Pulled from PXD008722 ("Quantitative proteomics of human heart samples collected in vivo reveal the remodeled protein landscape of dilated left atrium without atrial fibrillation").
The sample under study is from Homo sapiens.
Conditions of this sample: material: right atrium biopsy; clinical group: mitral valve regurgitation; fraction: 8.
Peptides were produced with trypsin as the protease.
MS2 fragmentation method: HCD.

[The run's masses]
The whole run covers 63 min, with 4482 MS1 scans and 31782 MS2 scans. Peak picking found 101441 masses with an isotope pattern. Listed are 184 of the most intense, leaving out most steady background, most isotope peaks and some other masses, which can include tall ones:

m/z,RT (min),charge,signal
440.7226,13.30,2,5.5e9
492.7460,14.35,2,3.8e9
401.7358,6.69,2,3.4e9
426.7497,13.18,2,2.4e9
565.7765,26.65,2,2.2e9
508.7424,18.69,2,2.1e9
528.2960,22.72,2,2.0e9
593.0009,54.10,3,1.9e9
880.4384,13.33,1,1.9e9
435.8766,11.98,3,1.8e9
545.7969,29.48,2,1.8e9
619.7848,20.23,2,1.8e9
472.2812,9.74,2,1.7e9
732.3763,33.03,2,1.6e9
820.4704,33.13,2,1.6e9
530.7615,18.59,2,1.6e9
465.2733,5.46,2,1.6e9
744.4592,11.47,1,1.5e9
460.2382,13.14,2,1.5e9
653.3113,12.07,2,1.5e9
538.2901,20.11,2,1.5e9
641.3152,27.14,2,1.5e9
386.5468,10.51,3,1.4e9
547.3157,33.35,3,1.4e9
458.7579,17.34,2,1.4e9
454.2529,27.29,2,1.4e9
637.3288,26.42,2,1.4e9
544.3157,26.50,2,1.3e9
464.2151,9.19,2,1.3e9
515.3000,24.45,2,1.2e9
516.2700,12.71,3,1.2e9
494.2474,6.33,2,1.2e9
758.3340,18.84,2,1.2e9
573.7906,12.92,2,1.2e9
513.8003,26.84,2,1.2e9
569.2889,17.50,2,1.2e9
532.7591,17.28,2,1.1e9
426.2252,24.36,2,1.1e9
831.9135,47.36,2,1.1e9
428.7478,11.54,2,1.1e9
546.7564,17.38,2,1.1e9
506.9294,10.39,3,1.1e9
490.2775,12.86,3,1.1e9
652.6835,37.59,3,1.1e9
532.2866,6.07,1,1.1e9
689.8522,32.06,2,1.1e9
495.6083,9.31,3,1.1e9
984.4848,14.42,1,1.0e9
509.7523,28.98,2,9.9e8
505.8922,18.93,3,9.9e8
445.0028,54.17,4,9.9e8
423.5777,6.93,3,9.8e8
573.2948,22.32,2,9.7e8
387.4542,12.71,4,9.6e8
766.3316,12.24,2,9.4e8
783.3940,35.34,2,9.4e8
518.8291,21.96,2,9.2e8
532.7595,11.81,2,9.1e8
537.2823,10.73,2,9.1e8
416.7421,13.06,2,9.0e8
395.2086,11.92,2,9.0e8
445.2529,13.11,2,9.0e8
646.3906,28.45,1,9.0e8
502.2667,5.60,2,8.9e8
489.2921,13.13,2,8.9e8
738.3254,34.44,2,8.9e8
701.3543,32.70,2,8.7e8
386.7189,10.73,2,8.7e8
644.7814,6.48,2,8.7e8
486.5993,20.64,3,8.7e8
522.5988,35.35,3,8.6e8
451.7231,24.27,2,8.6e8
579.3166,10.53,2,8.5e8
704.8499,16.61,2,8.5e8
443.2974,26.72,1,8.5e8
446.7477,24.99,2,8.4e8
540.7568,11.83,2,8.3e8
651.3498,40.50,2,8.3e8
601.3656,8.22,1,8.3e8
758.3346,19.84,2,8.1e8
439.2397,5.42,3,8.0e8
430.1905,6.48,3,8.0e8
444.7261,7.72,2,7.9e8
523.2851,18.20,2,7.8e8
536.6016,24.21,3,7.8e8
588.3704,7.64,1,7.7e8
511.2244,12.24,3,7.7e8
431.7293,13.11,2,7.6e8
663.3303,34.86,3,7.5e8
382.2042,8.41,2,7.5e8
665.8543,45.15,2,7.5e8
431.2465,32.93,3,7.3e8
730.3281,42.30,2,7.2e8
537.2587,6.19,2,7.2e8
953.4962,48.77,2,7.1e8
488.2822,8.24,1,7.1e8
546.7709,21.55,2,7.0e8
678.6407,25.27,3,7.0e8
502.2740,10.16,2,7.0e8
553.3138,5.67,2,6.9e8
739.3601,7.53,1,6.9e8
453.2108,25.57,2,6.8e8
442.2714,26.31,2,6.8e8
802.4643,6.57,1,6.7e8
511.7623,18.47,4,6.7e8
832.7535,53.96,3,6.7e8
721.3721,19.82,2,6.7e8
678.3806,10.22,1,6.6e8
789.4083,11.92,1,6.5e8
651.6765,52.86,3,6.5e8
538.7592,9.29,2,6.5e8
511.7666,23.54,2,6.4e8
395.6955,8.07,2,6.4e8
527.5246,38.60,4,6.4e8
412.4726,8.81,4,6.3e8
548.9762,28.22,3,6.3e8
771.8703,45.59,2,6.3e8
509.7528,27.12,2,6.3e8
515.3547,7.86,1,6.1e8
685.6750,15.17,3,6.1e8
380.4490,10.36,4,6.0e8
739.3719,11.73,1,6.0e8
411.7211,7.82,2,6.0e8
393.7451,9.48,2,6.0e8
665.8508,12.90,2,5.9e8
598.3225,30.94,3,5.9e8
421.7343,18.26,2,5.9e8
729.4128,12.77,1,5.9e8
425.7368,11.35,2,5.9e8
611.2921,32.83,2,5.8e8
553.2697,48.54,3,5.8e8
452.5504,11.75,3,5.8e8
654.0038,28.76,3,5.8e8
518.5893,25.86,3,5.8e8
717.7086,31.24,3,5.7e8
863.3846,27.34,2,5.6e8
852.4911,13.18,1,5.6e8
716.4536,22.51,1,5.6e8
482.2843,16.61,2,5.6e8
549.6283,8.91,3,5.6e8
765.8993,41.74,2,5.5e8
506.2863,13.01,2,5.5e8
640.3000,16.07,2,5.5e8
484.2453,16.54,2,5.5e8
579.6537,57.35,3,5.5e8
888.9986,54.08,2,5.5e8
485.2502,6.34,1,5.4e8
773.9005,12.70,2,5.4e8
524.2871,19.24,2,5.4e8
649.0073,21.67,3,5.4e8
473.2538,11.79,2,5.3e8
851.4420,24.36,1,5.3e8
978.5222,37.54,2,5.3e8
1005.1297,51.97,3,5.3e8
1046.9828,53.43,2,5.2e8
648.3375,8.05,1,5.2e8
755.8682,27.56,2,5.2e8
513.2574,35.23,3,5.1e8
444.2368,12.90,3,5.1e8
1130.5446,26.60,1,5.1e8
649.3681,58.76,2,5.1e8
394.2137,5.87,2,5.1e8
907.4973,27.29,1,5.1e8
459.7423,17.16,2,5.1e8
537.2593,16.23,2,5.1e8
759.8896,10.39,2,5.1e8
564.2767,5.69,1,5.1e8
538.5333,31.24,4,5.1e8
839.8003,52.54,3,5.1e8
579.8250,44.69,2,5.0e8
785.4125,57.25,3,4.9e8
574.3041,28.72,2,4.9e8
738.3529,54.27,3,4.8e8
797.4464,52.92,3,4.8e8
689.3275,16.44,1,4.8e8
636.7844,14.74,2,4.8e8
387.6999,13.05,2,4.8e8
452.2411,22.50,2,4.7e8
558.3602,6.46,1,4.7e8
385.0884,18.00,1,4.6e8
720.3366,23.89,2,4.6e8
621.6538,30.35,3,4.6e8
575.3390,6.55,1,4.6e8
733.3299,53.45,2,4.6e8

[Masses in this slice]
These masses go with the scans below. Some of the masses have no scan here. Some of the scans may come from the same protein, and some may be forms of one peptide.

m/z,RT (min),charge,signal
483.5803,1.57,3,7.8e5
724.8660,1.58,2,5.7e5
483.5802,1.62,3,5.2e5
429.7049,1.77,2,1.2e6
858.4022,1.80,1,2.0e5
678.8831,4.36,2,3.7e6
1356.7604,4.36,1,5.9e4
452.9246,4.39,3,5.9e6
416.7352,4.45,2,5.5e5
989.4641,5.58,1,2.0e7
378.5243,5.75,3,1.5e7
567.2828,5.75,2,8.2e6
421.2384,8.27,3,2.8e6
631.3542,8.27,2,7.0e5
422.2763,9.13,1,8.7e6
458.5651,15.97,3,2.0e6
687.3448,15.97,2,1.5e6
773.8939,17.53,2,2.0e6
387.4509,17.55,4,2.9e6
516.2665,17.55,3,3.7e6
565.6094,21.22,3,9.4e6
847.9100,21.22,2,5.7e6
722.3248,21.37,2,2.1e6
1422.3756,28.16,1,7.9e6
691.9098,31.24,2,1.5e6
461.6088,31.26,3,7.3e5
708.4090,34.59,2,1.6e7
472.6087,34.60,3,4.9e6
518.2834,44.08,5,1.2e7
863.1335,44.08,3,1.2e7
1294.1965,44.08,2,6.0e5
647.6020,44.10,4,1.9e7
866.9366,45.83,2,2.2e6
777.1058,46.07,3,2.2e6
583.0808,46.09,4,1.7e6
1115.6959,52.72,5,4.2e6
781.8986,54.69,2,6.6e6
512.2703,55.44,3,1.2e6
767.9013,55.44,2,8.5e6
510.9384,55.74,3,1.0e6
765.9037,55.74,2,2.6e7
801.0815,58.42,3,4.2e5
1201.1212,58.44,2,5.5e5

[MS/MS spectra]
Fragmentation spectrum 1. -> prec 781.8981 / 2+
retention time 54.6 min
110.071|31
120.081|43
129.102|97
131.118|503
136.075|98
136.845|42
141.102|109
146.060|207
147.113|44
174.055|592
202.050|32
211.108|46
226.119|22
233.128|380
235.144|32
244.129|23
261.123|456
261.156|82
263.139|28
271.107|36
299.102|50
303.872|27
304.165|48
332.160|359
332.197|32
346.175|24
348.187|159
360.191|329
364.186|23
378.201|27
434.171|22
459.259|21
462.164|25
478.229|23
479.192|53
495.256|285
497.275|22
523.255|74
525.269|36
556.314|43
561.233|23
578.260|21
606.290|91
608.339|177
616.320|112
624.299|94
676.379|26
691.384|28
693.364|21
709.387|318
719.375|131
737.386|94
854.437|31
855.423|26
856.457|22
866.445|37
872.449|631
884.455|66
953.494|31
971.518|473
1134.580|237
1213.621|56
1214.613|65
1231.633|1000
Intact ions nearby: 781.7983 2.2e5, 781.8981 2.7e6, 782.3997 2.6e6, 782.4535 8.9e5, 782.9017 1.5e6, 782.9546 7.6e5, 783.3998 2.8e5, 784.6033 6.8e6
Leading candidate: IW(diox)PYVYTLFSNK
Confidence: high
Identified fragments:
  147.113 y1
  261.156 y2
  348.187 y3
  495.256 y4
  608.339 y5
  709.387 y6
  872.449 y7
  971.518 y8
  1134.580 y9
  1231.633 y10
  616.320 y10 2+
  332.160 b2
  129.102 y1-H2O
  244.129 y2-NH3
  478.229 y4-NH3
  854.437 y7-H2O
  855.423 y7-NH3
  1213.621 y10-H2O
  1214.613 y10-NH3
  304.165 a2
  233.128 int PY-CO
  235.144 int YV-CO
  261.123 int PY
  263.139 int YV
  346.175 int VYT-H2O
  360.191 int PYV
  364.186 int VYT
  378.201 int YTL
  479.192 int W(diox)PY
  523.255 int PYVY
  525.269 int YTLF
  578.260 int W(diox)PYV
  624.299 int PYVYT
  737.386 int PYVYTL
  120.081 imm(F)
  136.075 imm(Y)

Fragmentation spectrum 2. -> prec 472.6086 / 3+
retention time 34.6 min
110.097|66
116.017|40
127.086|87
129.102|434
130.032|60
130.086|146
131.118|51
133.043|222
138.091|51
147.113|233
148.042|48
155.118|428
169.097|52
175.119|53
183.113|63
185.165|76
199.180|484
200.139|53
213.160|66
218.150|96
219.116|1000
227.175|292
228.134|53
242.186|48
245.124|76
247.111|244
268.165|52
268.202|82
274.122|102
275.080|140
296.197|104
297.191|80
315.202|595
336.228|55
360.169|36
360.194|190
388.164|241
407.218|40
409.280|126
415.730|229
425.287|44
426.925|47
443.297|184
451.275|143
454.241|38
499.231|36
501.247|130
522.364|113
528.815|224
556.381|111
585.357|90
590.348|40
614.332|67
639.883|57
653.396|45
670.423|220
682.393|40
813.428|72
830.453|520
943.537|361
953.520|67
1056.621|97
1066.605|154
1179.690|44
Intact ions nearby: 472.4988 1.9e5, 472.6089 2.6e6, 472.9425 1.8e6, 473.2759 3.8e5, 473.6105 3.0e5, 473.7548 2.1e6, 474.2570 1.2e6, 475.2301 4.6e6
Leading candidate: M(ox)VILLC(cam)NLKPAK
Confidence: very high
Identified fragments:
  147.113 y1
  218.150 y2
  315.202 y3
  443.297 y4
  556.381 y5
  670.423 y6
  830.453 y7
  415.730 y7 2+
  943.537 y8
  1056.621 y9
  528.815 y9 2+
  585.357 y10 2+
  247.111 b2
  360.194 b3
  129.102 y1-H2O
  130.086 y1-NH3
  200.139 y2-H2O
  297.191 y3-H2O
  425.287 y4-H2O
  653.396 y6-NH3
  813.428 y7-NH3
  407.218 y7-NH3 2+
  183.113 b2-CH4SO
  296.197 b3-CH4SO
  409.280 b4-CH4SO
  522.364 b5-CH4SO
  682.393 b6-CH4SO
  219.116 a2
  451.275 parent-CH4SO 3+
  169.097 int PA
  185.165 int VI-CO
  199.180 int IL-CO
  213.160 int VI
  227.175 int IL
  228.134 int NL
  242.186 int LK
  274.122 int LC(cam)
  275.080 int C(cam)N
  388.164 int LC(cam)N
  501.247 int LLC(cam)N
  133.043 imm(C(cam))

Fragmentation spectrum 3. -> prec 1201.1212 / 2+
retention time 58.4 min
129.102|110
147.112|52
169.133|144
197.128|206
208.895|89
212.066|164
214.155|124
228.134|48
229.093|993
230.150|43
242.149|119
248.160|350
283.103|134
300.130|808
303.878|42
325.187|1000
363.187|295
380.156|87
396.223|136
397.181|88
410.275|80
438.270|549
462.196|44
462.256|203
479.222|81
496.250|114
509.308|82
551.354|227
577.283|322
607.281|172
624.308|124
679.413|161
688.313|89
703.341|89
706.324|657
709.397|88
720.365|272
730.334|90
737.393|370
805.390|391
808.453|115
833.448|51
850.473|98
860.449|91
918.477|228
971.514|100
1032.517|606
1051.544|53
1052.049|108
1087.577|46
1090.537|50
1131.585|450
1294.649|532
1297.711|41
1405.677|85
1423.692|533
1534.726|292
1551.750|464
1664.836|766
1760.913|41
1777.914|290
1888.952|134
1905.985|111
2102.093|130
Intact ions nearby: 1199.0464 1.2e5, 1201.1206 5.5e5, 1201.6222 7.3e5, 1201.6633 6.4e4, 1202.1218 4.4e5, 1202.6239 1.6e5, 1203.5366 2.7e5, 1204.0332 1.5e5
Leading candidate: NNAPVQILQEYVNLVEDVDTK
Confidence: very high
Identified fragments:
  147.112 y1
  248.160 y2
  363.187 y3
  462.256 y4
  577.283 y5
  706.324 y6
  805.390 y7
  918.477 y8
  1032.517 y9
  1131.585 y10
  1294.649 y11
  1423.692 y12
  1551.750 y13
  1664.836 y14
  1777.914 y15
  1905.985 y16
  2102.093 y18
  1051.544 y18 2+
  229.093 b2
  300.130 b3
  397.181 b4
  496.250 b5
  624.308 b6
  737.393 b7
  850.473 b8
  129.102 y1-H2O
  230.150 y2-H2O
  688.313 y6-H2O
  1405.677 y12-H2O
  703.341 y12-H2O 2+
  1534.726 y13-NH3
  1888.952 y16-NH3
  212.066 b2-NH3
  283.103 b3-NH3
  380.156 b4-NH3
  479.222 b5-NH3
  607.281 b6-NH3
  720.365 b7-NH3
  833.448 b8-NH3
  709.397 a7
  169.133 int PV-CO
  197.128 int PV
  214.155 int QI-CO
  228.134 int VQ
  242.149 int QI
  325.187 int PVQ
  396.223 int APVQ
  438.270 int PVQI
  551.354 int PVQIL
  679.413 int PVQILQ
  1052.049 y18 2+ isotope

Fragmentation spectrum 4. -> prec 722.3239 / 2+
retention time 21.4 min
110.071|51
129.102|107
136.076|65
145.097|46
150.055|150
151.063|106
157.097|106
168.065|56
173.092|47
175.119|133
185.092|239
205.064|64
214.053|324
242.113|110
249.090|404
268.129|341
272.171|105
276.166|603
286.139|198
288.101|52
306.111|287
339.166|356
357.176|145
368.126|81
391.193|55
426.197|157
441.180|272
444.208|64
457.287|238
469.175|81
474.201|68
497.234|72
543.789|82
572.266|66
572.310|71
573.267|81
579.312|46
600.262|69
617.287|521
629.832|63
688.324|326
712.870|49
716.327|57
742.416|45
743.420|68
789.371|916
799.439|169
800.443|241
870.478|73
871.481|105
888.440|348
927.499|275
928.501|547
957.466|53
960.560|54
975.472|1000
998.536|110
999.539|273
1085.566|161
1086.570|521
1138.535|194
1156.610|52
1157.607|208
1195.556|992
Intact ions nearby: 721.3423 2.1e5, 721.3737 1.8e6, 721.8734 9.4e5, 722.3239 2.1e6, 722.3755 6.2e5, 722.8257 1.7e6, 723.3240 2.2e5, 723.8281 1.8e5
Leading candidate: TM(ox)GYSVTAPEDTR
Confidence: very high
Identified fragments:
  175.119 y1
  276.166 y2
  391.193 y3
  617.287 y5
  688.324 y6
  789.371 y7
  888.440 y8
  975.472 y9
  1138.535 y10
  1195.556 y11
  249.090 b2
  306.111 b3
  469.175 b4
  600.262 y5-NH3
  957.466 y9-H2O
  185.092 b2-CH4SO
  242.113 b3-CH4SO
  288.101 b3-H2O
  441.180 a4
  145.097 int TA-CO
  173.092 int TA
  205.064 int M(ox)G
  368.126 int M(ox)GY
  136.076 imm(Y)

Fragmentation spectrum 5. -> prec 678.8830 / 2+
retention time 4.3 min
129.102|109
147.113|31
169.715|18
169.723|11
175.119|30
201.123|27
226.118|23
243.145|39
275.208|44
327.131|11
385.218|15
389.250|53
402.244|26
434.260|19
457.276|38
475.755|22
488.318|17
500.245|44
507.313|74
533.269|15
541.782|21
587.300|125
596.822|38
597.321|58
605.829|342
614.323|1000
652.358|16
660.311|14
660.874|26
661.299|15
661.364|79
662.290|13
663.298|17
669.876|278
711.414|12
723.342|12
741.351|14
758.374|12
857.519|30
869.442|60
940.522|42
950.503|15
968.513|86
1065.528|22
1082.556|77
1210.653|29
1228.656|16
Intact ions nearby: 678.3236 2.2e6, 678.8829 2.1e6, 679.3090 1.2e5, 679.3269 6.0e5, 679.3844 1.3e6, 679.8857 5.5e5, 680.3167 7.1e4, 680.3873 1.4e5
Leading candidate: EVDRPGSKVNKK
Confidence: very high
Identified fragments:
  147.113 y1
  275.208 y2
  389.250 y3
  488.318 y4
  857.519 y8
  507.313 y9 2+
  500.245 b4
  741.351 b7
  869.442 b8
  968.513 b9
  1082.556 b10
  541.782 b10 2+
  1210.653 b11
  605.829 b11 2+
  129.102 y1-H2O
  723.342 b7-H2O
  950.503 b9-H2O
  475.755 b9-H2O 2+
  1065.528 b10-NH3
  533.269 b10-NH3 2+
  596.822 b11-H2O 2+
  597.321 b11-NH3 2+
  201.123 a2
  940.522 a9
  669.876 parent-H2O 2+
  243.145 int NK

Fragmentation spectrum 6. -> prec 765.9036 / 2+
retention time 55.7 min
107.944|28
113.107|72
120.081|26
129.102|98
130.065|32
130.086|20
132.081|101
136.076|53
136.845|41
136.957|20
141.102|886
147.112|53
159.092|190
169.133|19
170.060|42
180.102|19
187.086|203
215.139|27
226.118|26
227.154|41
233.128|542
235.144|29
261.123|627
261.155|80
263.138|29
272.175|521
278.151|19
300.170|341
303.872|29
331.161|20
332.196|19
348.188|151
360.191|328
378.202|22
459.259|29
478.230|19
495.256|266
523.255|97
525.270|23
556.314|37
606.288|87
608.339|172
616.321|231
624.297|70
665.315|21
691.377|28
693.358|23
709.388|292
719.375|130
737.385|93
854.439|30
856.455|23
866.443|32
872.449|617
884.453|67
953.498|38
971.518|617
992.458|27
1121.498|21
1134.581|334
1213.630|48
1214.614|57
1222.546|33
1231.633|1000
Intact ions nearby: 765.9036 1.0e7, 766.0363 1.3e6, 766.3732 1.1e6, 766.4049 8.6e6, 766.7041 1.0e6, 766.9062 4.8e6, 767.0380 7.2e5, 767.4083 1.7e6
Against scan 1, this peptide measures about 31.99 Da lighter. The peaks in common include scan 1's y4, y5, y6, y7, y8, y9, y10 and y10 2+. Shifted by that mass: scan 1's b2 to 300.170.
Leading candidate: IWPYVYTLFSNK
Confidence: very high
Identified fragments:
  147.112 y1
  261.155 y2
  348.188 y3
  495.256 y4
  608.339 y5
  709.388 y6
  872.449 y7
  971.518 y8
  1134.581 y9
  1231.633 y10
  616.321 y10 2+
  300.170 b2
  129.102 y1-H2O
  130.086 y1-NH3
  331.161 y3-NH3
  478.230 y4-NH3
  691.377 y6-H2O
  854.439 y7-H2O
  953.498 y8-H2O
  1213.630 y10-H2O
  1214.614 y10-NH3
  272.175 a2
  215.139 int TL
  233.128 int PY-CO
  235.144 int YV-CO
  261.123 int PY
  263.138 int YV
  360.191 int PYV
  378.202 int YTL
  523.255 int PYVY
  525.270 int YTLF
  737.385 int PYVYTL
  120.081 imm(F)
  136.076 imm(Y)
  159.092 imm(W)

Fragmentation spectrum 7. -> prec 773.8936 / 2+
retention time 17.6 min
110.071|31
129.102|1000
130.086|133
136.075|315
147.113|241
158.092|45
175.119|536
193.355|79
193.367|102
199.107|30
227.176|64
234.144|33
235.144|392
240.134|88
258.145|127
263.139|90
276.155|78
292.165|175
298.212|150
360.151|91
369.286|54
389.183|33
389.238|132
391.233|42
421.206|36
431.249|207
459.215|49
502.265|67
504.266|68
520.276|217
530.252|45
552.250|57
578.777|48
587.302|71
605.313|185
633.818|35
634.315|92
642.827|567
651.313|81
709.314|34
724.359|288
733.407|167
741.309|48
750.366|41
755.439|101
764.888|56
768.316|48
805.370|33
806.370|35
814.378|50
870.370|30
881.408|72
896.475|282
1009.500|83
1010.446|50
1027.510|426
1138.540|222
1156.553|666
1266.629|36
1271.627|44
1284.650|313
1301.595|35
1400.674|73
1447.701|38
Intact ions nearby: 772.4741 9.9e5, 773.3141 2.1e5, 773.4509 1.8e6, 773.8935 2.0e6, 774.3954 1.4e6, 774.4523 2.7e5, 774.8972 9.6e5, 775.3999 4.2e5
Leading candidate: VYKEMYKTDLEK
Confidence: very high
Identified fragments:
  147.113 y1
  276.155 y2
  389.238 y3
  504.266 y4
  605.313 y5
  733.407 y6
  896.475 y7
  1027.510 y8
  1156.553 y9
  578.777 y9 2+
  1284.650 y10
  642.827 y10 2+
  1447.701 y11
  724.359 y11 2+
  263.139 b2
  391.233 b3
  520.276 b4
  651.313 b5
  814.378 b6
  1271.627 b10
  1400.674 b11
  129.102 y1-H2O
  130.086 y1-NH3
  258.145 y2-H2O
  587.302 y5-H2O
  1009.500 y8-H2O
  1138.540 y9-H2O
  1266.629 y10-H2O
  633.818 y10-H2O 2+
  634.315 y10-NH3 2+
  502.265 b4-H2O
  235.144 a2
  764.888 parent-H2O 2+
  292.165 int YK
  389.183 int KEM
  421.206 int YKE
  552.250 int YKEM
  136.075 imm(Y)

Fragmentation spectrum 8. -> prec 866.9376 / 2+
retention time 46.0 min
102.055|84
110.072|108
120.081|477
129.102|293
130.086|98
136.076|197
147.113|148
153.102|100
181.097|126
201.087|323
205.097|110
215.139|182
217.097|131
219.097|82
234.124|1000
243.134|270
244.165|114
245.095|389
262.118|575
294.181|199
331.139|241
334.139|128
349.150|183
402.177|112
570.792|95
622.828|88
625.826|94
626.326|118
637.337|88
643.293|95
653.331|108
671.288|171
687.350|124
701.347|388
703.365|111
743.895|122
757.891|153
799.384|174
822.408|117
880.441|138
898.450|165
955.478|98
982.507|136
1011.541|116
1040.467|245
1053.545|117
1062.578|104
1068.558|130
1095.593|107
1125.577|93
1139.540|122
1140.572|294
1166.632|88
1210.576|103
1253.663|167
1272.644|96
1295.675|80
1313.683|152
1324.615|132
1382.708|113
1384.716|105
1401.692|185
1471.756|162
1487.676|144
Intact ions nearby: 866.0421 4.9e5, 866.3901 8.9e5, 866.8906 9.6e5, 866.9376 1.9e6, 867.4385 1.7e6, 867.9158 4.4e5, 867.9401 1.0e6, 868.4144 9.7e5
Leading candidate: NFSAGGHKVGLGFELEA
Confidence: very high
Identified fragments:
  219.097 y2
  1062.578 y10
  1313.683 y13
  1384.716 y14
  1471.756 y15
  262.118 b2
  349.150 b3
  671.288 b7
  799.384 b8
  898.450 b9
  955.478 b10
  1068.558 b11
  1125.577 b12
  1272.644 b13
  1401.692 b14
  701.347 b14 2+
  757.891 b15 2+
  822.408 b16 2+
  201.087 y2-H2O
  1295.675 y13-H2O
  245.095 b2-NH3
  331.139 b3-H2O
  402.177 b4-H2O
  880.441 b9-H2O
  234.124 a2
  643.293 a7
  205.097 int GF
  215.139 int EL-CO
  243.134 int EL
  334.139 int GFE
  102.055 imm(E)
  110.072 imm(H)
  120.081 imm(F)

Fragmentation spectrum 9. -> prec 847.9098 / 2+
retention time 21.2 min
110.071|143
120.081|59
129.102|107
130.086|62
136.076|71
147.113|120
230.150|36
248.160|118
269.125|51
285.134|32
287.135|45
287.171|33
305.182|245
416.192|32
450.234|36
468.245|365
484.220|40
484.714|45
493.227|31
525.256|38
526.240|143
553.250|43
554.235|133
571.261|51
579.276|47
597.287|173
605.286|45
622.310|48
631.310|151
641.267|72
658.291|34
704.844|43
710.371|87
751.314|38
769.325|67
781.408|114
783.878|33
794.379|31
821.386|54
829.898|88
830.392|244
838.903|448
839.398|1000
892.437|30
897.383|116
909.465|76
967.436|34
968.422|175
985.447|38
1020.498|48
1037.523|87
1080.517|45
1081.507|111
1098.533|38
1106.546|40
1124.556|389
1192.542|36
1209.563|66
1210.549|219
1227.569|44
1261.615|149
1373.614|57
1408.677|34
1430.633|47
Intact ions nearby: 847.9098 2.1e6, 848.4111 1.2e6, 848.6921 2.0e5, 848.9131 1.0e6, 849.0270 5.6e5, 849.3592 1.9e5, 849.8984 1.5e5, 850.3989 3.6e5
Leading candidate: QGTFHSQQALEYGTK
Confidence: very high
Identified fragments:
  147.113 y1
  248.160 y2
  305.182 y3
  468.245 y4
  597.287 y5
  710.371 y6
  781.408 y7
  909.465 y8
  1037.523 y9
  1124.556 y10
  1261.615 y11
  631.310 y11 2+
  1408.677 y12
  704.844 y12 2+
  783.878 y14 2+
  287.135 b3
  571.261 b5
  658.291 b6
  985.447 b9
  493.227 b9 2+
  1098.533 b10
  1227.569 b11
  129.102 y1-H2O
  130.086 y1-NH3
  230.150 y2-H2O
  287.171 y3-H2O
  450.234 y4-H2O
  579.276 y5-H2O
  892.437 y8-NH3
  1020.498 y9-NH3
  1106.546 y10-H2O
  622.310 y11-H2O 2+
  269.125 b3-H2O
  416.192 b4-H2O
  553.250 b5-H2O
  554.235 b5-NH3
  641.267 b6-NH3
  769.325 b7-NH3
  897.383 b8-NH3
  967.436 b9-H2O
  968.422 b9-NH3
  484.220 b9-H2O 2+
  484.714 b9-NH3 2+
  1080.517 b10-H2O
  1081.507 b10-NH3
  1209.563 b11-H2O
  1210.549 b11-NH3
  605.286 b11-H2O 2+
  1373.614 b12-NH3
  1430.633 b13-NH3
  838.903 parent-H2O 2+
  839.398 parent-NH3 2+
  285.134 int FH
  110.071 imm(H)
  120.081 imm(F)
  136.076 imm(Y)

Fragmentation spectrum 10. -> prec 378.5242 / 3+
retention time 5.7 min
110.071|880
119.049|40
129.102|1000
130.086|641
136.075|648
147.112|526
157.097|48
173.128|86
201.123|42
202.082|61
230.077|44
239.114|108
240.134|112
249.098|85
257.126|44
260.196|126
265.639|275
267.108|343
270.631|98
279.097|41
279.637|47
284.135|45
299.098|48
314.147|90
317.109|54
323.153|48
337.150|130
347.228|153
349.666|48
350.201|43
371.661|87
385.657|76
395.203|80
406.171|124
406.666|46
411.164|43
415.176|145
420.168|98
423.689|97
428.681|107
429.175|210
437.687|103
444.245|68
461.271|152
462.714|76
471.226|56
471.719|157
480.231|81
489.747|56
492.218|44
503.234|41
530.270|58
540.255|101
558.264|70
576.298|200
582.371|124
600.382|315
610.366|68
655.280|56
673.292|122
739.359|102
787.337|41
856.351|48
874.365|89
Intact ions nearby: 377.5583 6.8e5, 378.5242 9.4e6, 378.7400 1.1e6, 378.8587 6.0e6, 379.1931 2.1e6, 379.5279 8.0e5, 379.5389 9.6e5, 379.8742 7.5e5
Leading candidate: KEDWNNVTK
Confidence: very high
Identified fragments:
  147.112 y1
  347.228 y3
  461.271 y4
  503.234 y8 2+
  673.292 b5
  337.150 b5 2+
  787.337 b6
  129.102 y1-H2O
  130.086 y1-NH3
  444.245 y4-NH3
  240.134 b2-H2O
  655.280 b5-H2O
  385.657 b6-NH3 2+

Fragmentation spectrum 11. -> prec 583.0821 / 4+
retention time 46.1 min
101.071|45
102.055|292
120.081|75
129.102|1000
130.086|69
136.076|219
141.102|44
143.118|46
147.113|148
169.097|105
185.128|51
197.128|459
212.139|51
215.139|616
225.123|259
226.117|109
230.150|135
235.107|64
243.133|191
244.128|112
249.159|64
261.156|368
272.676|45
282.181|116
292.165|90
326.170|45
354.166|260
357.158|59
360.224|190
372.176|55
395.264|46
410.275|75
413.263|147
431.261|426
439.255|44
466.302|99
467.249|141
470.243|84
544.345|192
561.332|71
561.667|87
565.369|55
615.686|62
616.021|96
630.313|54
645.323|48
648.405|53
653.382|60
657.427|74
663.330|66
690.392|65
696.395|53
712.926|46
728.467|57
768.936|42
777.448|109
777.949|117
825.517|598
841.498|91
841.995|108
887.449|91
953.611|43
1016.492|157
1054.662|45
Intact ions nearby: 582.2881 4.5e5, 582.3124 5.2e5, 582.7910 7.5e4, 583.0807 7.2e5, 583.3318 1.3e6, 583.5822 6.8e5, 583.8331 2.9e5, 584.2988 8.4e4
Leading candidate: ELELYKEELQTKPALLAVNK
Confidence: very high
Identified fragments:
  147.113 y1
  261.156 y2
  360.224 y3
  431.261 y4
  544.345 y5
  272.676 y5 2+
  657.427 y6
  728.467 y7
  825.517 y8
  413.263 y8 2+
  953.611 y9
  1054.662 y10
  648.405 y12 2+
  712.926 y13 2+
  777.448 y14 2+
  841.498 y15 2+
  561.332 y15 3+
  615.686 y16 3+
  653.382 y17 3+
  696.395 y18 3+
  243.133 b2
  372.176 b3
  690.392 b18 3+
  129.102 y1-H2O
  130.086 y1-NH3
  244.128 y2-NH3
  768.936 y14-NH3 2+
  225.123 b2-H2O
  354.166 b3-H2O
  467.249 b4-H2O
  630.313 b5-H2O
  887.449 b7-H2O
  1016.492 b8-H2O
  102.055 a1
  215.139 a2
  141.102 int PA-CO
  169.097 int PA
  185.128 int AL
  212.139 int TK-H2O
  230.150 int TK
  282.181 int PAL
  292.165 int YK
  395.264 int PALL
  410.275 int KPAL
  466.302 int PALLA
  565.369 int PALLAV
  101.071 imm(Q)
  136.076 imm(Y)
  561.667 y15 3+ isotope
  616.021 y16 3+ isotope
  777.949 y14 2+ isotope
  841.995 y15 2+ isotope

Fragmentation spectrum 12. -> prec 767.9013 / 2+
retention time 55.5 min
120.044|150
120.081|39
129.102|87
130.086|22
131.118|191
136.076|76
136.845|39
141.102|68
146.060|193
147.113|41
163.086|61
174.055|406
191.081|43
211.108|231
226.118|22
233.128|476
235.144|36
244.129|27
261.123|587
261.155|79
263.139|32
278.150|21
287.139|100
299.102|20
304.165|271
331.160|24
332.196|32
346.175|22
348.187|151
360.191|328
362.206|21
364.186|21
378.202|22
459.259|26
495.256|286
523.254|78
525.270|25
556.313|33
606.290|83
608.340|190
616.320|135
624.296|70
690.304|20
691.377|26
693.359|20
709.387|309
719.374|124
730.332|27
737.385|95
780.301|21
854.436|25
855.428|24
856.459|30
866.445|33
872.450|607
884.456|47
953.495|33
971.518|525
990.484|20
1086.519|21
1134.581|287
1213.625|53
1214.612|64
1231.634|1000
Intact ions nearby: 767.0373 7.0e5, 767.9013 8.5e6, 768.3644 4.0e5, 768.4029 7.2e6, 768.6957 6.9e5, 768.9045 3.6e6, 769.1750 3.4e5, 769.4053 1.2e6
Against scan 6, the neutral mass is about 4.00 Da heavier. The peaks in common include scan 6's y4, y5, y6, y7, y8, y9, y10 and y10 2+. Moved by the same mass: scan 6's b2 to 304.165.
Leading candidate: IW(kyn)PYVYTLFSNK
Confidence: high
Identified fragments:
  147.113 y1
  261.155 y2
  348.187 y3
  495.256 y4
  608.340 y5
  709.387 y6
  872.450 y7
  971.518 y8
  1134.581 y9
  1231.634 y10
  616.320 y10 2+
  304.165 b2
  129.102 y1-H2O
  130.086 y1-NH3
  244.129 y2-NH3
  331.160 y3-NH3
  691.377 y6-H2O
  854.436 y7-H2O
  855.428 y7-NH3
  1213.625 y10-H2O
  1214.612 y10-NH3
  233.128 int PY-CO
  235.144 int YV-CO
  261.123 int PY
  263.139 int YV
  346.175 int VYT-H2O
  360.191 int PYV
  362.206 int TLF
  364.186 int VYT
  378.202 int YTL
  523.254 int PYVY
  525.270 int YTLF
  737.385 int PYVYTL
  120.081 imm(F)
  136.076 imm(Y)

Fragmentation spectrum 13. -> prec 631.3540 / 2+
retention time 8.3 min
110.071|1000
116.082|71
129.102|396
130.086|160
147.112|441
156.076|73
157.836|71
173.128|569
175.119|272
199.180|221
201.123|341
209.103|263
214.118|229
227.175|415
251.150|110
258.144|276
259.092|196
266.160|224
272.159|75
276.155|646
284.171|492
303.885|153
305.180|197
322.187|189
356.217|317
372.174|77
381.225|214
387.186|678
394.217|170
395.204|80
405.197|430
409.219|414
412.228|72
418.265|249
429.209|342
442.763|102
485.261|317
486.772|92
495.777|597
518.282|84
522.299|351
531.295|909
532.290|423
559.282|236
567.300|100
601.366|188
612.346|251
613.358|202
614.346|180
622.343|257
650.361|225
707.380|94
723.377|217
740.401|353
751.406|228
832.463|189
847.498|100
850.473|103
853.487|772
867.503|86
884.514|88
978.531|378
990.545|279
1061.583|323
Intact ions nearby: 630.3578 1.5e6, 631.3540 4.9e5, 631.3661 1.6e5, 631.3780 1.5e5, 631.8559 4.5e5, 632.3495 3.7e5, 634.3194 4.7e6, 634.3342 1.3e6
Leading candidate: TVAHLQTVQHK
Confidence: very high
Identified fragments:
  147.112 y1
  284.171 y2
  412.228 y3
  612.346 y5
  740.401 y6
  853.487 y7
  990.545 y8
  495.777 y8 2+
  1061.583 y9
  531.295 y9 2+
  201.123 b2
  272.159 b3
  409.219 b4
  522.299 b5
  650.361 b6
  751.406 b7
  850.473 b8
  978.531 b9
  129.102 y1-H2O
  130.086 y1-NH3
  266.160 y2-H2O
  394.217 y3-H2O
  395.204 y3-NH3
  723.377 y6-NH3
  486.772 y8-H2O 2+
  832.463 b8-H2O
  173.128 a2
  381.225 a4
  622.343 parent-H2O 2+
  209.103 int AH
  251.150 int HL
  322.187 int AHL
  110.071 imm(H)

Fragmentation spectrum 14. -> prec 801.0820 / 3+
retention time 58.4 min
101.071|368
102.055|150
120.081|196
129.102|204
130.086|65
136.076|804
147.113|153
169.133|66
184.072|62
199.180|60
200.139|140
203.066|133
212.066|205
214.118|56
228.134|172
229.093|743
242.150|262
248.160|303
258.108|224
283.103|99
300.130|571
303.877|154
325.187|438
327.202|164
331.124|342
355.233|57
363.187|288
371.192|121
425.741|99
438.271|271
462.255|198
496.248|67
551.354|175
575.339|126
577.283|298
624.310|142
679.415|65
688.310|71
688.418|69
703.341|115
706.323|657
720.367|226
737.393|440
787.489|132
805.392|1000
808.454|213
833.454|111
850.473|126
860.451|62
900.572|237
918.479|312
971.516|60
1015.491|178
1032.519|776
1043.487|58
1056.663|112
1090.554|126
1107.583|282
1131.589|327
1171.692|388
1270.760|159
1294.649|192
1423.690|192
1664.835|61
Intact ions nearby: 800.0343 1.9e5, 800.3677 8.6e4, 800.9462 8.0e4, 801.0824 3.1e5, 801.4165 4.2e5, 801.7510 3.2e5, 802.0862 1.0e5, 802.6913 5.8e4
The same neutral mass as scan 3, at another charge and at about the same time. Shared peaks include scan 3's y6, y7, y8, y9, y10, y11, y12 and y14.
Leading candidate: NNAPVQILQEYVNLVEDVDTK
Confidence: very high
Identified fragments:
  147.113 y1
  248.160 y2
  363.187 y3
  462.255 y4
  577.283 y5
  706.323 y6
  805.392 y7
  918.479 y8
  1032.519 y9
  1131.589 y10
  1294.649 y11
  1423.690 y12
  1664.835 y14
  229.093 b2
  300.130 b3
  496.248 b5
  624.310 b6
  737.393 b7
  850.473 b8
  1107.583 b10
  129.102 y1-H2O
  130.086 y1-NH3
  688.310 y6-H2O
  1015.491 y9-NH3
  703.341 y12-H2O 2+
  212.066 b2-NH3
  283.103 b3-NH3
  720.367 b7-NH3
  833.454 b8-NH3
  1090.554 b10-NH3
  200.139 int VQ-CO
  214.118 int VN
  228.134 int VQ
  242.150 int QI
  258.108 int QE
  325.187 int PVQ
  327.202 int VNL
  355.233 int QIL
  371.192 int LQE
  438.271 int PVQI
  551.354 int PVQIL
  679.415 int PVQILQ
  101.071 imm(Q)
  102.055 imm(E)
  136.076 imm(Y)

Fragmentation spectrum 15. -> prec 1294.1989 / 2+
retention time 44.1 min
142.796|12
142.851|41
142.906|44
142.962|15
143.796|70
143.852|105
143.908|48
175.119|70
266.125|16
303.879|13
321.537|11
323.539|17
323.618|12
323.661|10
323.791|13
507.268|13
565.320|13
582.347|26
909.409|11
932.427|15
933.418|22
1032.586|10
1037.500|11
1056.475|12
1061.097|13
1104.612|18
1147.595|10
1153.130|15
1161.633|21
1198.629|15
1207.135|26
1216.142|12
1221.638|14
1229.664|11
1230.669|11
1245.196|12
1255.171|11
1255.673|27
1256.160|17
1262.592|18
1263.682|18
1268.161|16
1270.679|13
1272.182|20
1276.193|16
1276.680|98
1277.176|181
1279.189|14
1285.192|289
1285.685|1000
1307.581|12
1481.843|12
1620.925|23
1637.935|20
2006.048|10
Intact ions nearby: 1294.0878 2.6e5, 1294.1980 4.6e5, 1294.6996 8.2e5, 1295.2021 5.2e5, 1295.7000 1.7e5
Leading candidate: QHNSGPNSKPVVSFIAGLTAPPGRR
Confidence: high
Identified fragments:
  175.119 y1
  582.347 y5
  1637.935 y16
  1032.586 y20 2+
  1061.097 y21 2+
  1104.612 y22 2+
  1161.633 y23 2+
  266.125 b2
  2006.048 b20
  1207.135 b24 2+
  565.320 y5-NH3
  1620.925 y16-NH3
  1153.130 y23-NH3 2+
  1221.638 y24-NH3 2+
  932.427 b9-H2O
  933.418 b9-NH3
  1198.629 b24-NH3 2+
  1285.192 parent-H2O 2+
  1285.685 parent-NH3 2+

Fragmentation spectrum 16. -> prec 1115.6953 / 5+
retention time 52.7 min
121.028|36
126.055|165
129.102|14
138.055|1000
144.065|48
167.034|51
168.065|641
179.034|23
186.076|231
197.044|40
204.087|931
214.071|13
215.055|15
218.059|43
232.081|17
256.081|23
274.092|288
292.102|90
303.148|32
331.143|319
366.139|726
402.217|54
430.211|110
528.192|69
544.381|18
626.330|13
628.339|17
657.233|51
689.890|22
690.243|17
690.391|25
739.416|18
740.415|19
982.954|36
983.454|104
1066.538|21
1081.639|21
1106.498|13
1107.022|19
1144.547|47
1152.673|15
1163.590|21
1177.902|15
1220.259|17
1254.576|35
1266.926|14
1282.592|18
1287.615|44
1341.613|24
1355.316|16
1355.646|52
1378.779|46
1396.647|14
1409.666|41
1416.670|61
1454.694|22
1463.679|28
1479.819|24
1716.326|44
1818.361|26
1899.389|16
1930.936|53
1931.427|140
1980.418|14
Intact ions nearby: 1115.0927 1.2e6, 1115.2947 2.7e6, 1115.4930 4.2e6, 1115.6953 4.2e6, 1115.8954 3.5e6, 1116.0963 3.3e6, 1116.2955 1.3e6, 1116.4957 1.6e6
Leading candidate: none found

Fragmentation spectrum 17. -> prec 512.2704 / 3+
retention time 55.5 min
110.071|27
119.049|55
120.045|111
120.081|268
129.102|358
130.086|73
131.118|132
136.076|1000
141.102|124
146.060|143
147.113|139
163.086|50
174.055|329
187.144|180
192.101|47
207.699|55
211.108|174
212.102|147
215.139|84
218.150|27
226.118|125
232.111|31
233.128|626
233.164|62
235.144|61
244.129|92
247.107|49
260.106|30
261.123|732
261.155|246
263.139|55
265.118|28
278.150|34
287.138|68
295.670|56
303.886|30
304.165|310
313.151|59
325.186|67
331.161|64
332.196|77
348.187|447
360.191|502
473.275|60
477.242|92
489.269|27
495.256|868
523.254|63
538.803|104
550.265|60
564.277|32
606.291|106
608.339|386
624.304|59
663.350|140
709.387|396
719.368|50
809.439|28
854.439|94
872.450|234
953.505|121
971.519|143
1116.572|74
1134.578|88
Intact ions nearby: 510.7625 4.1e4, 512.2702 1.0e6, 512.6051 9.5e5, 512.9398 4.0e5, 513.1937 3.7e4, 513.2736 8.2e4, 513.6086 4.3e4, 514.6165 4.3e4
Same neutral mass as scan 12, in a different charge state and at about the same time. Shared peaks include that scan's y2, y3, y4, y5, y6, y7, y8 and y9.
Leading candidate: IW(kyn)PYVYTLFSNK
Confidence: high
Identified fragments:
  147.113 y1
  261.155 y2
  348.187 y3
  495.256 y4
  608.339 y5
  709.387 y6
  872.450 y7
  971.519 y8
  1134.578 y9
  304.165 b2
  564.277 b4
  663.350 b5
  129.102 y1-H2O
  130.086 y1-NH3
  244.129 y2-NH3
  331.161 y3-NH3
  477.242 y4-H2O
  295.670 y5-H2O 2+
  854.439 y7-H2O
  953.505 y8-H2O
  1116.572 y9-H2O
  187.144 int TL-CO
  215.139 int TL
  233.128 int PY-CO
  235.144 int YV-CO
  247.107 int YT-H2O
  261.123 int PY
  263.139 int YV
  265.118 int YT
  360.191 int PYV
  523.254 int PYVY
  550.265 int W(kyn)PYV
  624.304 int PYVYT
  120.081 imm(F)
  136.076 imm(Y)

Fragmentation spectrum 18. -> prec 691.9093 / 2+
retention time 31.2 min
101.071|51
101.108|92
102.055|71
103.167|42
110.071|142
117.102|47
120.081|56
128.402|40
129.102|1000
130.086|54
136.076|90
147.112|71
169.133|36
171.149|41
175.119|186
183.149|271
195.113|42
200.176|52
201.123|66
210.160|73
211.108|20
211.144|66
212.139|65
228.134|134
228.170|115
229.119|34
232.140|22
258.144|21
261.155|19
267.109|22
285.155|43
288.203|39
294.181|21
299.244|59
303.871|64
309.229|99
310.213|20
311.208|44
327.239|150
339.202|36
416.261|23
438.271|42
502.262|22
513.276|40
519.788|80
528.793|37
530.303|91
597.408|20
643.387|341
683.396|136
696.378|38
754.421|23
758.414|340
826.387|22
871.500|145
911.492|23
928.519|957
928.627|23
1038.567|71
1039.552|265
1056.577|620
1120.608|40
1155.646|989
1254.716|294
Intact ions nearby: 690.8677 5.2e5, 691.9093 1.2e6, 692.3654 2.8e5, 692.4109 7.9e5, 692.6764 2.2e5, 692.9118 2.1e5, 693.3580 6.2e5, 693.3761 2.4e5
Leading candidate: KVVQGIDLNQIR
Confidence: very high
Identified fragments:
  175.119 y1
  288.203 y2
  416.261 y3
  530.303 y4
  643.387 y5
  758.414 y6
  871.500 y7
  928.519 y8
  1056.577 y9
  528.793 y9 2+
  1155.646 y10
  1254.716 y11
  228.170 b2
  327.239 b3
  513.276 y4-NH3
  911.492 y8-NH3
  1038.567 y9-H2O
  1039.552 y9-NH3
  519.788 y9-H2O 2+
  210.160 b2-H2O
  211.144 b2-NH3
  309.229 b3-H2O
  310.213 b3-NH3
  438.271 b4-NH3
  101.108 a1
  200.176 a2
  299.244 a3
  683.396 parent-NH3 2+
  201.123 int ID-CO
  228.134 int VQ
  229.119 int ID
  285.155 int VQG
  101.071 imm(Q)

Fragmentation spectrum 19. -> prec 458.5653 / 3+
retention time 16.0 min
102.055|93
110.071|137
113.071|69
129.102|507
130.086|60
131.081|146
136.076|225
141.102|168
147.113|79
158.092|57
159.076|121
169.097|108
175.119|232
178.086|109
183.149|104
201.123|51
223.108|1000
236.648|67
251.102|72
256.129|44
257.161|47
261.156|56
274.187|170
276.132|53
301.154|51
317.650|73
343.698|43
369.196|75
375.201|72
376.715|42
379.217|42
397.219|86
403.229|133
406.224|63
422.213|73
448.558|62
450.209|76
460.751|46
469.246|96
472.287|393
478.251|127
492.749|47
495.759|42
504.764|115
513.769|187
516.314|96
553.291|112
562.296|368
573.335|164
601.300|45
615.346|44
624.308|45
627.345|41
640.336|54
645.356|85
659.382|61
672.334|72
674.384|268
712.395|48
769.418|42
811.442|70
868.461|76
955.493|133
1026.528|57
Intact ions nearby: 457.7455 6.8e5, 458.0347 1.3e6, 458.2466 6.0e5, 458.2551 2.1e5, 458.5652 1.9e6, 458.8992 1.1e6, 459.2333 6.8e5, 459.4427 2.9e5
Leading candidate: SYPASGHTTPLSR
Confidence: very high
Identified fragments:
  175.119 y1
  472.287 y4
  236.648 y4 2+
  573.335 y5
  674.384 y6
  811.442 y7
  406.224 y7 2+
  868.461 y8
  955.493 y9
  478.251 y9 2+
  1026.528 y10
  513.769 y10 2+
  562.296 y11 2+
  375.201 y11 3+
  251.102 b2
  158.092 y1-NH3
  397.219 y7-H2O 2+
  469.246 y9-H2O 2+
  504.764 y10-H2O 2+
  553.291 y11-H2O 2+
  223.108 a2
  131.081 int AS-CO
  141.102 int PA-CO
  159.076 int AS
  169.097 int PA
  201.123 int LS
  256.129 int PAS
  450.209 int PASGH
  110.071 imm(H)
  136.076 imm(Y)

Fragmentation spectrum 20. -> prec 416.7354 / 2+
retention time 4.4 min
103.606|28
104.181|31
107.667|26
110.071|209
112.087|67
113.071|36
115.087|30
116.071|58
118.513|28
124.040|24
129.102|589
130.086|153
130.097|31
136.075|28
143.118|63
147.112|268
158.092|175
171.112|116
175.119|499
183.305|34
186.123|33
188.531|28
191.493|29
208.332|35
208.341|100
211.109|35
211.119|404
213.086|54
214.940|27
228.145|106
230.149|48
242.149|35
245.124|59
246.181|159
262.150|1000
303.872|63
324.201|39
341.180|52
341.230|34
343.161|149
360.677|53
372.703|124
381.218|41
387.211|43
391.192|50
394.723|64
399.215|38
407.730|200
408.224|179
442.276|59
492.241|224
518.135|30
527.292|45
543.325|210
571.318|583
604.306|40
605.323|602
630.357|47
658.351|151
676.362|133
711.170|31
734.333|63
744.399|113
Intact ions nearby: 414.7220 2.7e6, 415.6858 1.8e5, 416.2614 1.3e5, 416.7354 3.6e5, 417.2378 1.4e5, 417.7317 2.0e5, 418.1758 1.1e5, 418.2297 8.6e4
Leading candidate: ARLTESR
Confidence: very high
Identified fragments:
  175.119 y1
  262.150 y2
  391.192 y3
  492.241 y4
  605.323 y5
  381.218 y6 2+
  228.145 b2
  341.230 b3
  442.276 b4
  571.318 b5
  658.351 b6
  158.092 y1-NH3
  245.124 y2-NH3
  744.399 y6-NH3
  372.703 y6-NH3 2+
  211.119 b2-NH3
  324.201 b3-NH3
  543.325 a5
  630.357 a6
  407.730 parent-H2O 2+
  408.224 parent-NH3 2+
  112.087 imm(R-NH3)

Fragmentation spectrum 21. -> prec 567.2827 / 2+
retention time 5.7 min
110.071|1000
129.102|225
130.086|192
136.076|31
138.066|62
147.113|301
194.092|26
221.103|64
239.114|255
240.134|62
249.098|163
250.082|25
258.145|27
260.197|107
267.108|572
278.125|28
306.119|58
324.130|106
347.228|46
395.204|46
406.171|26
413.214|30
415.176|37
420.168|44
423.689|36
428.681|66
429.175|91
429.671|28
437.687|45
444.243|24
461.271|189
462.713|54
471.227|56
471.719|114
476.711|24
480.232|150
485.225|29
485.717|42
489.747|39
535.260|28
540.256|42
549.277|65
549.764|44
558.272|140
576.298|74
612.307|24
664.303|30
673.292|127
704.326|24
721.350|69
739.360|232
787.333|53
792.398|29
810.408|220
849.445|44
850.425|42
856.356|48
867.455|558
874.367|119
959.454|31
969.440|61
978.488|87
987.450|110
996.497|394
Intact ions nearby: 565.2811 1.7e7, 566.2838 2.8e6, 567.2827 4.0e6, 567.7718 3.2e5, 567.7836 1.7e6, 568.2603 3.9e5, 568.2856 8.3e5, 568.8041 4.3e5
The same neutral mass as scan 10, at another charge and at about the same time. Shared peaks include that scan's b5, b6, y1, y3 and y4.
Leading candidate: KEDWNNVTK
Confidence: moderate
Lower-ranked matches: HESQKDYVK, very low
Identified fragments (first sequence):
  147.113 y1
  347.228 y3
  461.271 y4
  258.145 b2
  673.292 b5
  787.333 b6
  987.450 b8
  129.102 y1-H2O
  130.086 y1-NH3
  444.243 y4-NH3
  240.134 b2-H2O
  969.440 b8-H2O
  485.225 b8-H2O 2+
  485.717 b8-NH3 2+
  959.454 a8
  558.272 parent-H2O 2+

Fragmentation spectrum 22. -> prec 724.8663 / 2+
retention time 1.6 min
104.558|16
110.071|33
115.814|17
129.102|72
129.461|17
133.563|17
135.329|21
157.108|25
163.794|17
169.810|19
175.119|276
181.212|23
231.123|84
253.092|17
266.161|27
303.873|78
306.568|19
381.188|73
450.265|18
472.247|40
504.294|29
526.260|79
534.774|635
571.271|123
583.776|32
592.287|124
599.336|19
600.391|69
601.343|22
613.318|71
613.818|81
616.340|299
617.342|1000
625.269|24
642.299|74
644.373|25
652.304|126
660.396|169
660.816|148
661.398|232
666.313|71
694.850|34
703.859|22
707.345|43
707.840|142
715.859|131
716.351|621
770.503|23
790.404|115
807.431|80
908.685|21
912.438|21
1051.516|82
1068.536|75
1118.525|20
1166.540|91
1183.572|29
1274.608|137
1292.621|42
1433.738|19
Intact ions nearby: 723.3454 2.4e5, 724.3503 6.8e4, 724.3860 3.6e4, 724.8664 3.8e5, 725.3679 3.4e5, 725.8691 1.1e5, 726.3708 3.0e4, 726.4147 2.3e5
Leading candidate: KHDNFPHNQRR
Confidence: very high
Identified fragments:
  175.119 y1
  807.431 y6
  1068.536 y8
  534.774 y8 2+
  1183.572 y9
  592.287 y9 2+
  660.816 y10 2+
  266.161 b2
  381.188 b3
  642.299 b5
  1274.608 b10
  157.108 y1-H2O
  790.404 y6-NH3
  1051.516 y8-NH3
  526.260 y8-NH3 2+
  1166.540 y9-NH3
  583.776 y9-NH3 2+
  652.304 y10-NH3 2+
  625.269 b5-NH3
  715.859 parent-H2O 2+
  716.351 parent-NH3 2+
  253.092 int HD
  110.071 imm(H)

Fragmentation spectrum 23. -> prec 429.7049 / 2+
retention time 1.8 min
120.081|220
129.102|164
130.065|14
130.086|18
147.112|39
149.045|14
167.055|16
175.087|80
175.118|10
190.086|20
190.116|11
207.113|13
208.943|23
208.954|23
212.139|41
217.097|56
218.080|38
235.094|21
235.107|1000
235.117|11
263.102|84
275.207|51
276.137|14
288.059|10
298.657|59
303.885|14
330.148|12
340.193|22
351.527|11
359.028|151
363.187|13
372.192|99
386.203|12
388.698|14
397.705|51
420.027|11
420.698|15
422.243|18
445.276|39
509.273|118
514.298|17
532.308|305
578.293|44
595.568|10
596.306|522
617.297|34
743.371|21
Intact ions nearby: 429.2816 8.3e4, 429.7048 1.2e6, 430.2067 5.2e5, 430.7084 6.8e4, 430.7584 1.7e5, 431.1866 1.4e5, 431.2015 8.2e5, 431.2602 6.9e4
Leading candidate: DFSSM(ox)KK
Confidence: very high
Identified fragments:
  147.112 y1
  275.207 y2
  422.243 y3
  509.273 y4
  596.306 y5
  298.657 y5 2+
  743.371 y6
  372.192 y6 2+
  263.102 b2
  129.102 y1-H2O
  130.086 y1-NH3
  445.276 y4-CH4SO
  532.308 y5-CH4SO
  578.293 y5-H2O
  340.193 y6-CH4SO 2+
  363.187 y6-H2O 2+
  235.107 a2
  397.705 parent-CH4SO 2+
  420.698 parent-H2O 2+
  276.137 int M(ox)K
  120.081 imm(F)

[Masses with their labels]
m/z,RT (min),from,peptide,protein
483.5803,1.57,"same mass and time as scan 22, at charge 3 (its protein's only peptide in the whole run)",KHDNFPHNQRR,TSNAX (rests on one peptide)
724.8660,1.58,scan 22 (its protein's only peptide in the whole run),KHDNFPHNQRR,TSNAX (rests on one peptide)
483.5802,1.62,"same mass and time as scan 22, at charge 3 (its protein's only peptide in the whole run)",KHDNFPHNQRR,TSNAX (rests on one peptide)
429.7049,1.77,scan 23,DFSSM(ox)KK,RPL3
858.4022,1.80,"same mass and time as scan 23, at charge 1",DFSSM(ox)KK,RPL3
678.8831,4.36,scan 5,EVDRPGSKVNKK,RPL3
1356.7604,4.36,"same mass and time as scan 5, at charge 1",EVDRPGSKVNKK,RPL3
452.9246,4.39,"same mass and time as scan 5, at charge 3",EVDRPGSKVNKK,RPL3
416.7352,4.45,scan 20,ARLTESR,KIF21A
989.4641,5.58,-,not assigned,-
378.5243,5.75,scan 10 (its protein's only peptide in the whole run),KEDWNNVTK,KCNH5 (rests on one peptide)
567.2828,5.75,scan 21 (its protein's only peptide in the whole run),KEDWNNVTK (uncertain),"KCNH5, if the peptide is right (rests on one peptide)"
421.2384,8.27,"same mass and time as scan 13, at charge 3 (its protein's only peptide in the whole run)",TVAHLQTVQHK,ACADL (rests on one peptide)
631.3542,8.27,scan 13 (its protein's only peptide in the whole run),TVAHLQTVQHK,ACADL (rests on one peptide)
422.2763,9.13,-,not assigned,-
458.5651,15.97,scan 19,SYPASGHTTPLSR,NID2
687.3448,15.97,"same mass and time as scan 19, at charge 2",SYPASGHTTPLSR,NID2
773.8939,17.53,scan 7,VYKEMYKTDLEK,ANXA2 (or a close relative)
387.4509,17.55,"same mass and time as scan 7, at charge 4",VYKEMYKTDLEK,ANXA2 (or a close relative)
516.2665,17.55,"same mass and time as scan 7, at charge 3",VYKEMYKTDLEK,ANXA2 (or a close relative)
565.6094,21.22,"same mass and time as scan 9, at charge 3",QGTFHSQQALEYGTK,SUCLG1
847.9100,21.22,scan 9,QGTFHSQQALEYGTK,SUCLG1
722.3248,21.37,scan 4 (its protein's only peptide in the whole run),TM(ox)GYSVTAPEDTR,PMM2 (rests on one peptide)
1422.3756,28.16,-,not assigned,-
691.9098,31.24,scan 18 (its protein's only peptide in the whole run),KVVQGIDLNQIR,FGGY (rests on one peptide)
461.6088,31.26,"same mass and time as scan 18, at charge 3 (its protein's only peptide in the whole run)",KVVQGIDLNQIR,FGGY (rests on one peptide)
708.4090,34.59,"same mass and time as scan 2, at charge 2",M(ox)VILLC(cam)NLKPAK,AIMP1
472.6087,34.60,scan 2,M(ox)VILLC(cam)NLKPAK,AIMP1
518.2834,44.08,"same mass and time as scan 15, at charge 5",QHNSGPNSKPVVSFIAGLTAPPGRR,SUCLG1
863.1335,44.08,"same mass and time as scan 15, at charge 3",QHNSGPNSKPVVSFIAGLTAPPGRR,SUCLG1
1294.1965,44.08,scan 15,QHNSGPNSKPVVSFIAGLTAPPGRR,SUCLG1
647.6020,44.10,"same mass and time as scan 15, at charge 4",QHNSGPNSKPVVSFIAGLTAPPGRR,SUCLG1
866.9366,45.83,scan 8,NFSAGGHKVGLGFELEA,VDAC3
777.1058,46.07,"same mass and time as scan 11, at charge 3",ELELYKEELQTKPALLAVNK,GTPBP10
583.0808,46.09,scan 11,ELELYKEELQTKPALLAVNK,GTPBP10
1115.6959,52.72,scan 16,not assigned,-
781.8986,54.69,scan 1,IW(diox)PYVYTLFSNK,AK4
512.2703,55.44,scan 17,IW(kyn)PYVYTLFSNK,AK4
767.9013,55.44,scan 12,IW(kyn)PYVYTLFSNK,AK4
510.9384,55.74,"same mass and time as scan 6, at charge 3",IWPYVYTLFSNK,AK4
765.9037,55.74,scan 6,IWPYVYTLFSNK,AK4
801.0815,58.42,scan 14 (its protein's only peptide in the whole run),NNAPVQILQEYVNLVEDVDTK,VIPAS39 (rests on one peptide)
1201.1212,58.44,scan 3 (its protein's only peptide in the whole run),NNAPVQILQEYVNLVEDVDTK,VIPAS39 (rests on one peptide)

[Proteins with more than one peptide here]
- Scans 5 and 23: 2 peptides of Large ribosomal subunit protein uL3 (RPL3, P39023). These scans cover residues 59-70 and 149-155 of its 403 residues.
- Scans 9 and 15: 2 peptides of Succinate--CoA ligase [ADP/GDP-forming] subunit alpha, mitochondrial (SUCLG1, P53597). These scans cover residues 67-81 and 272-296 of its 346 residues.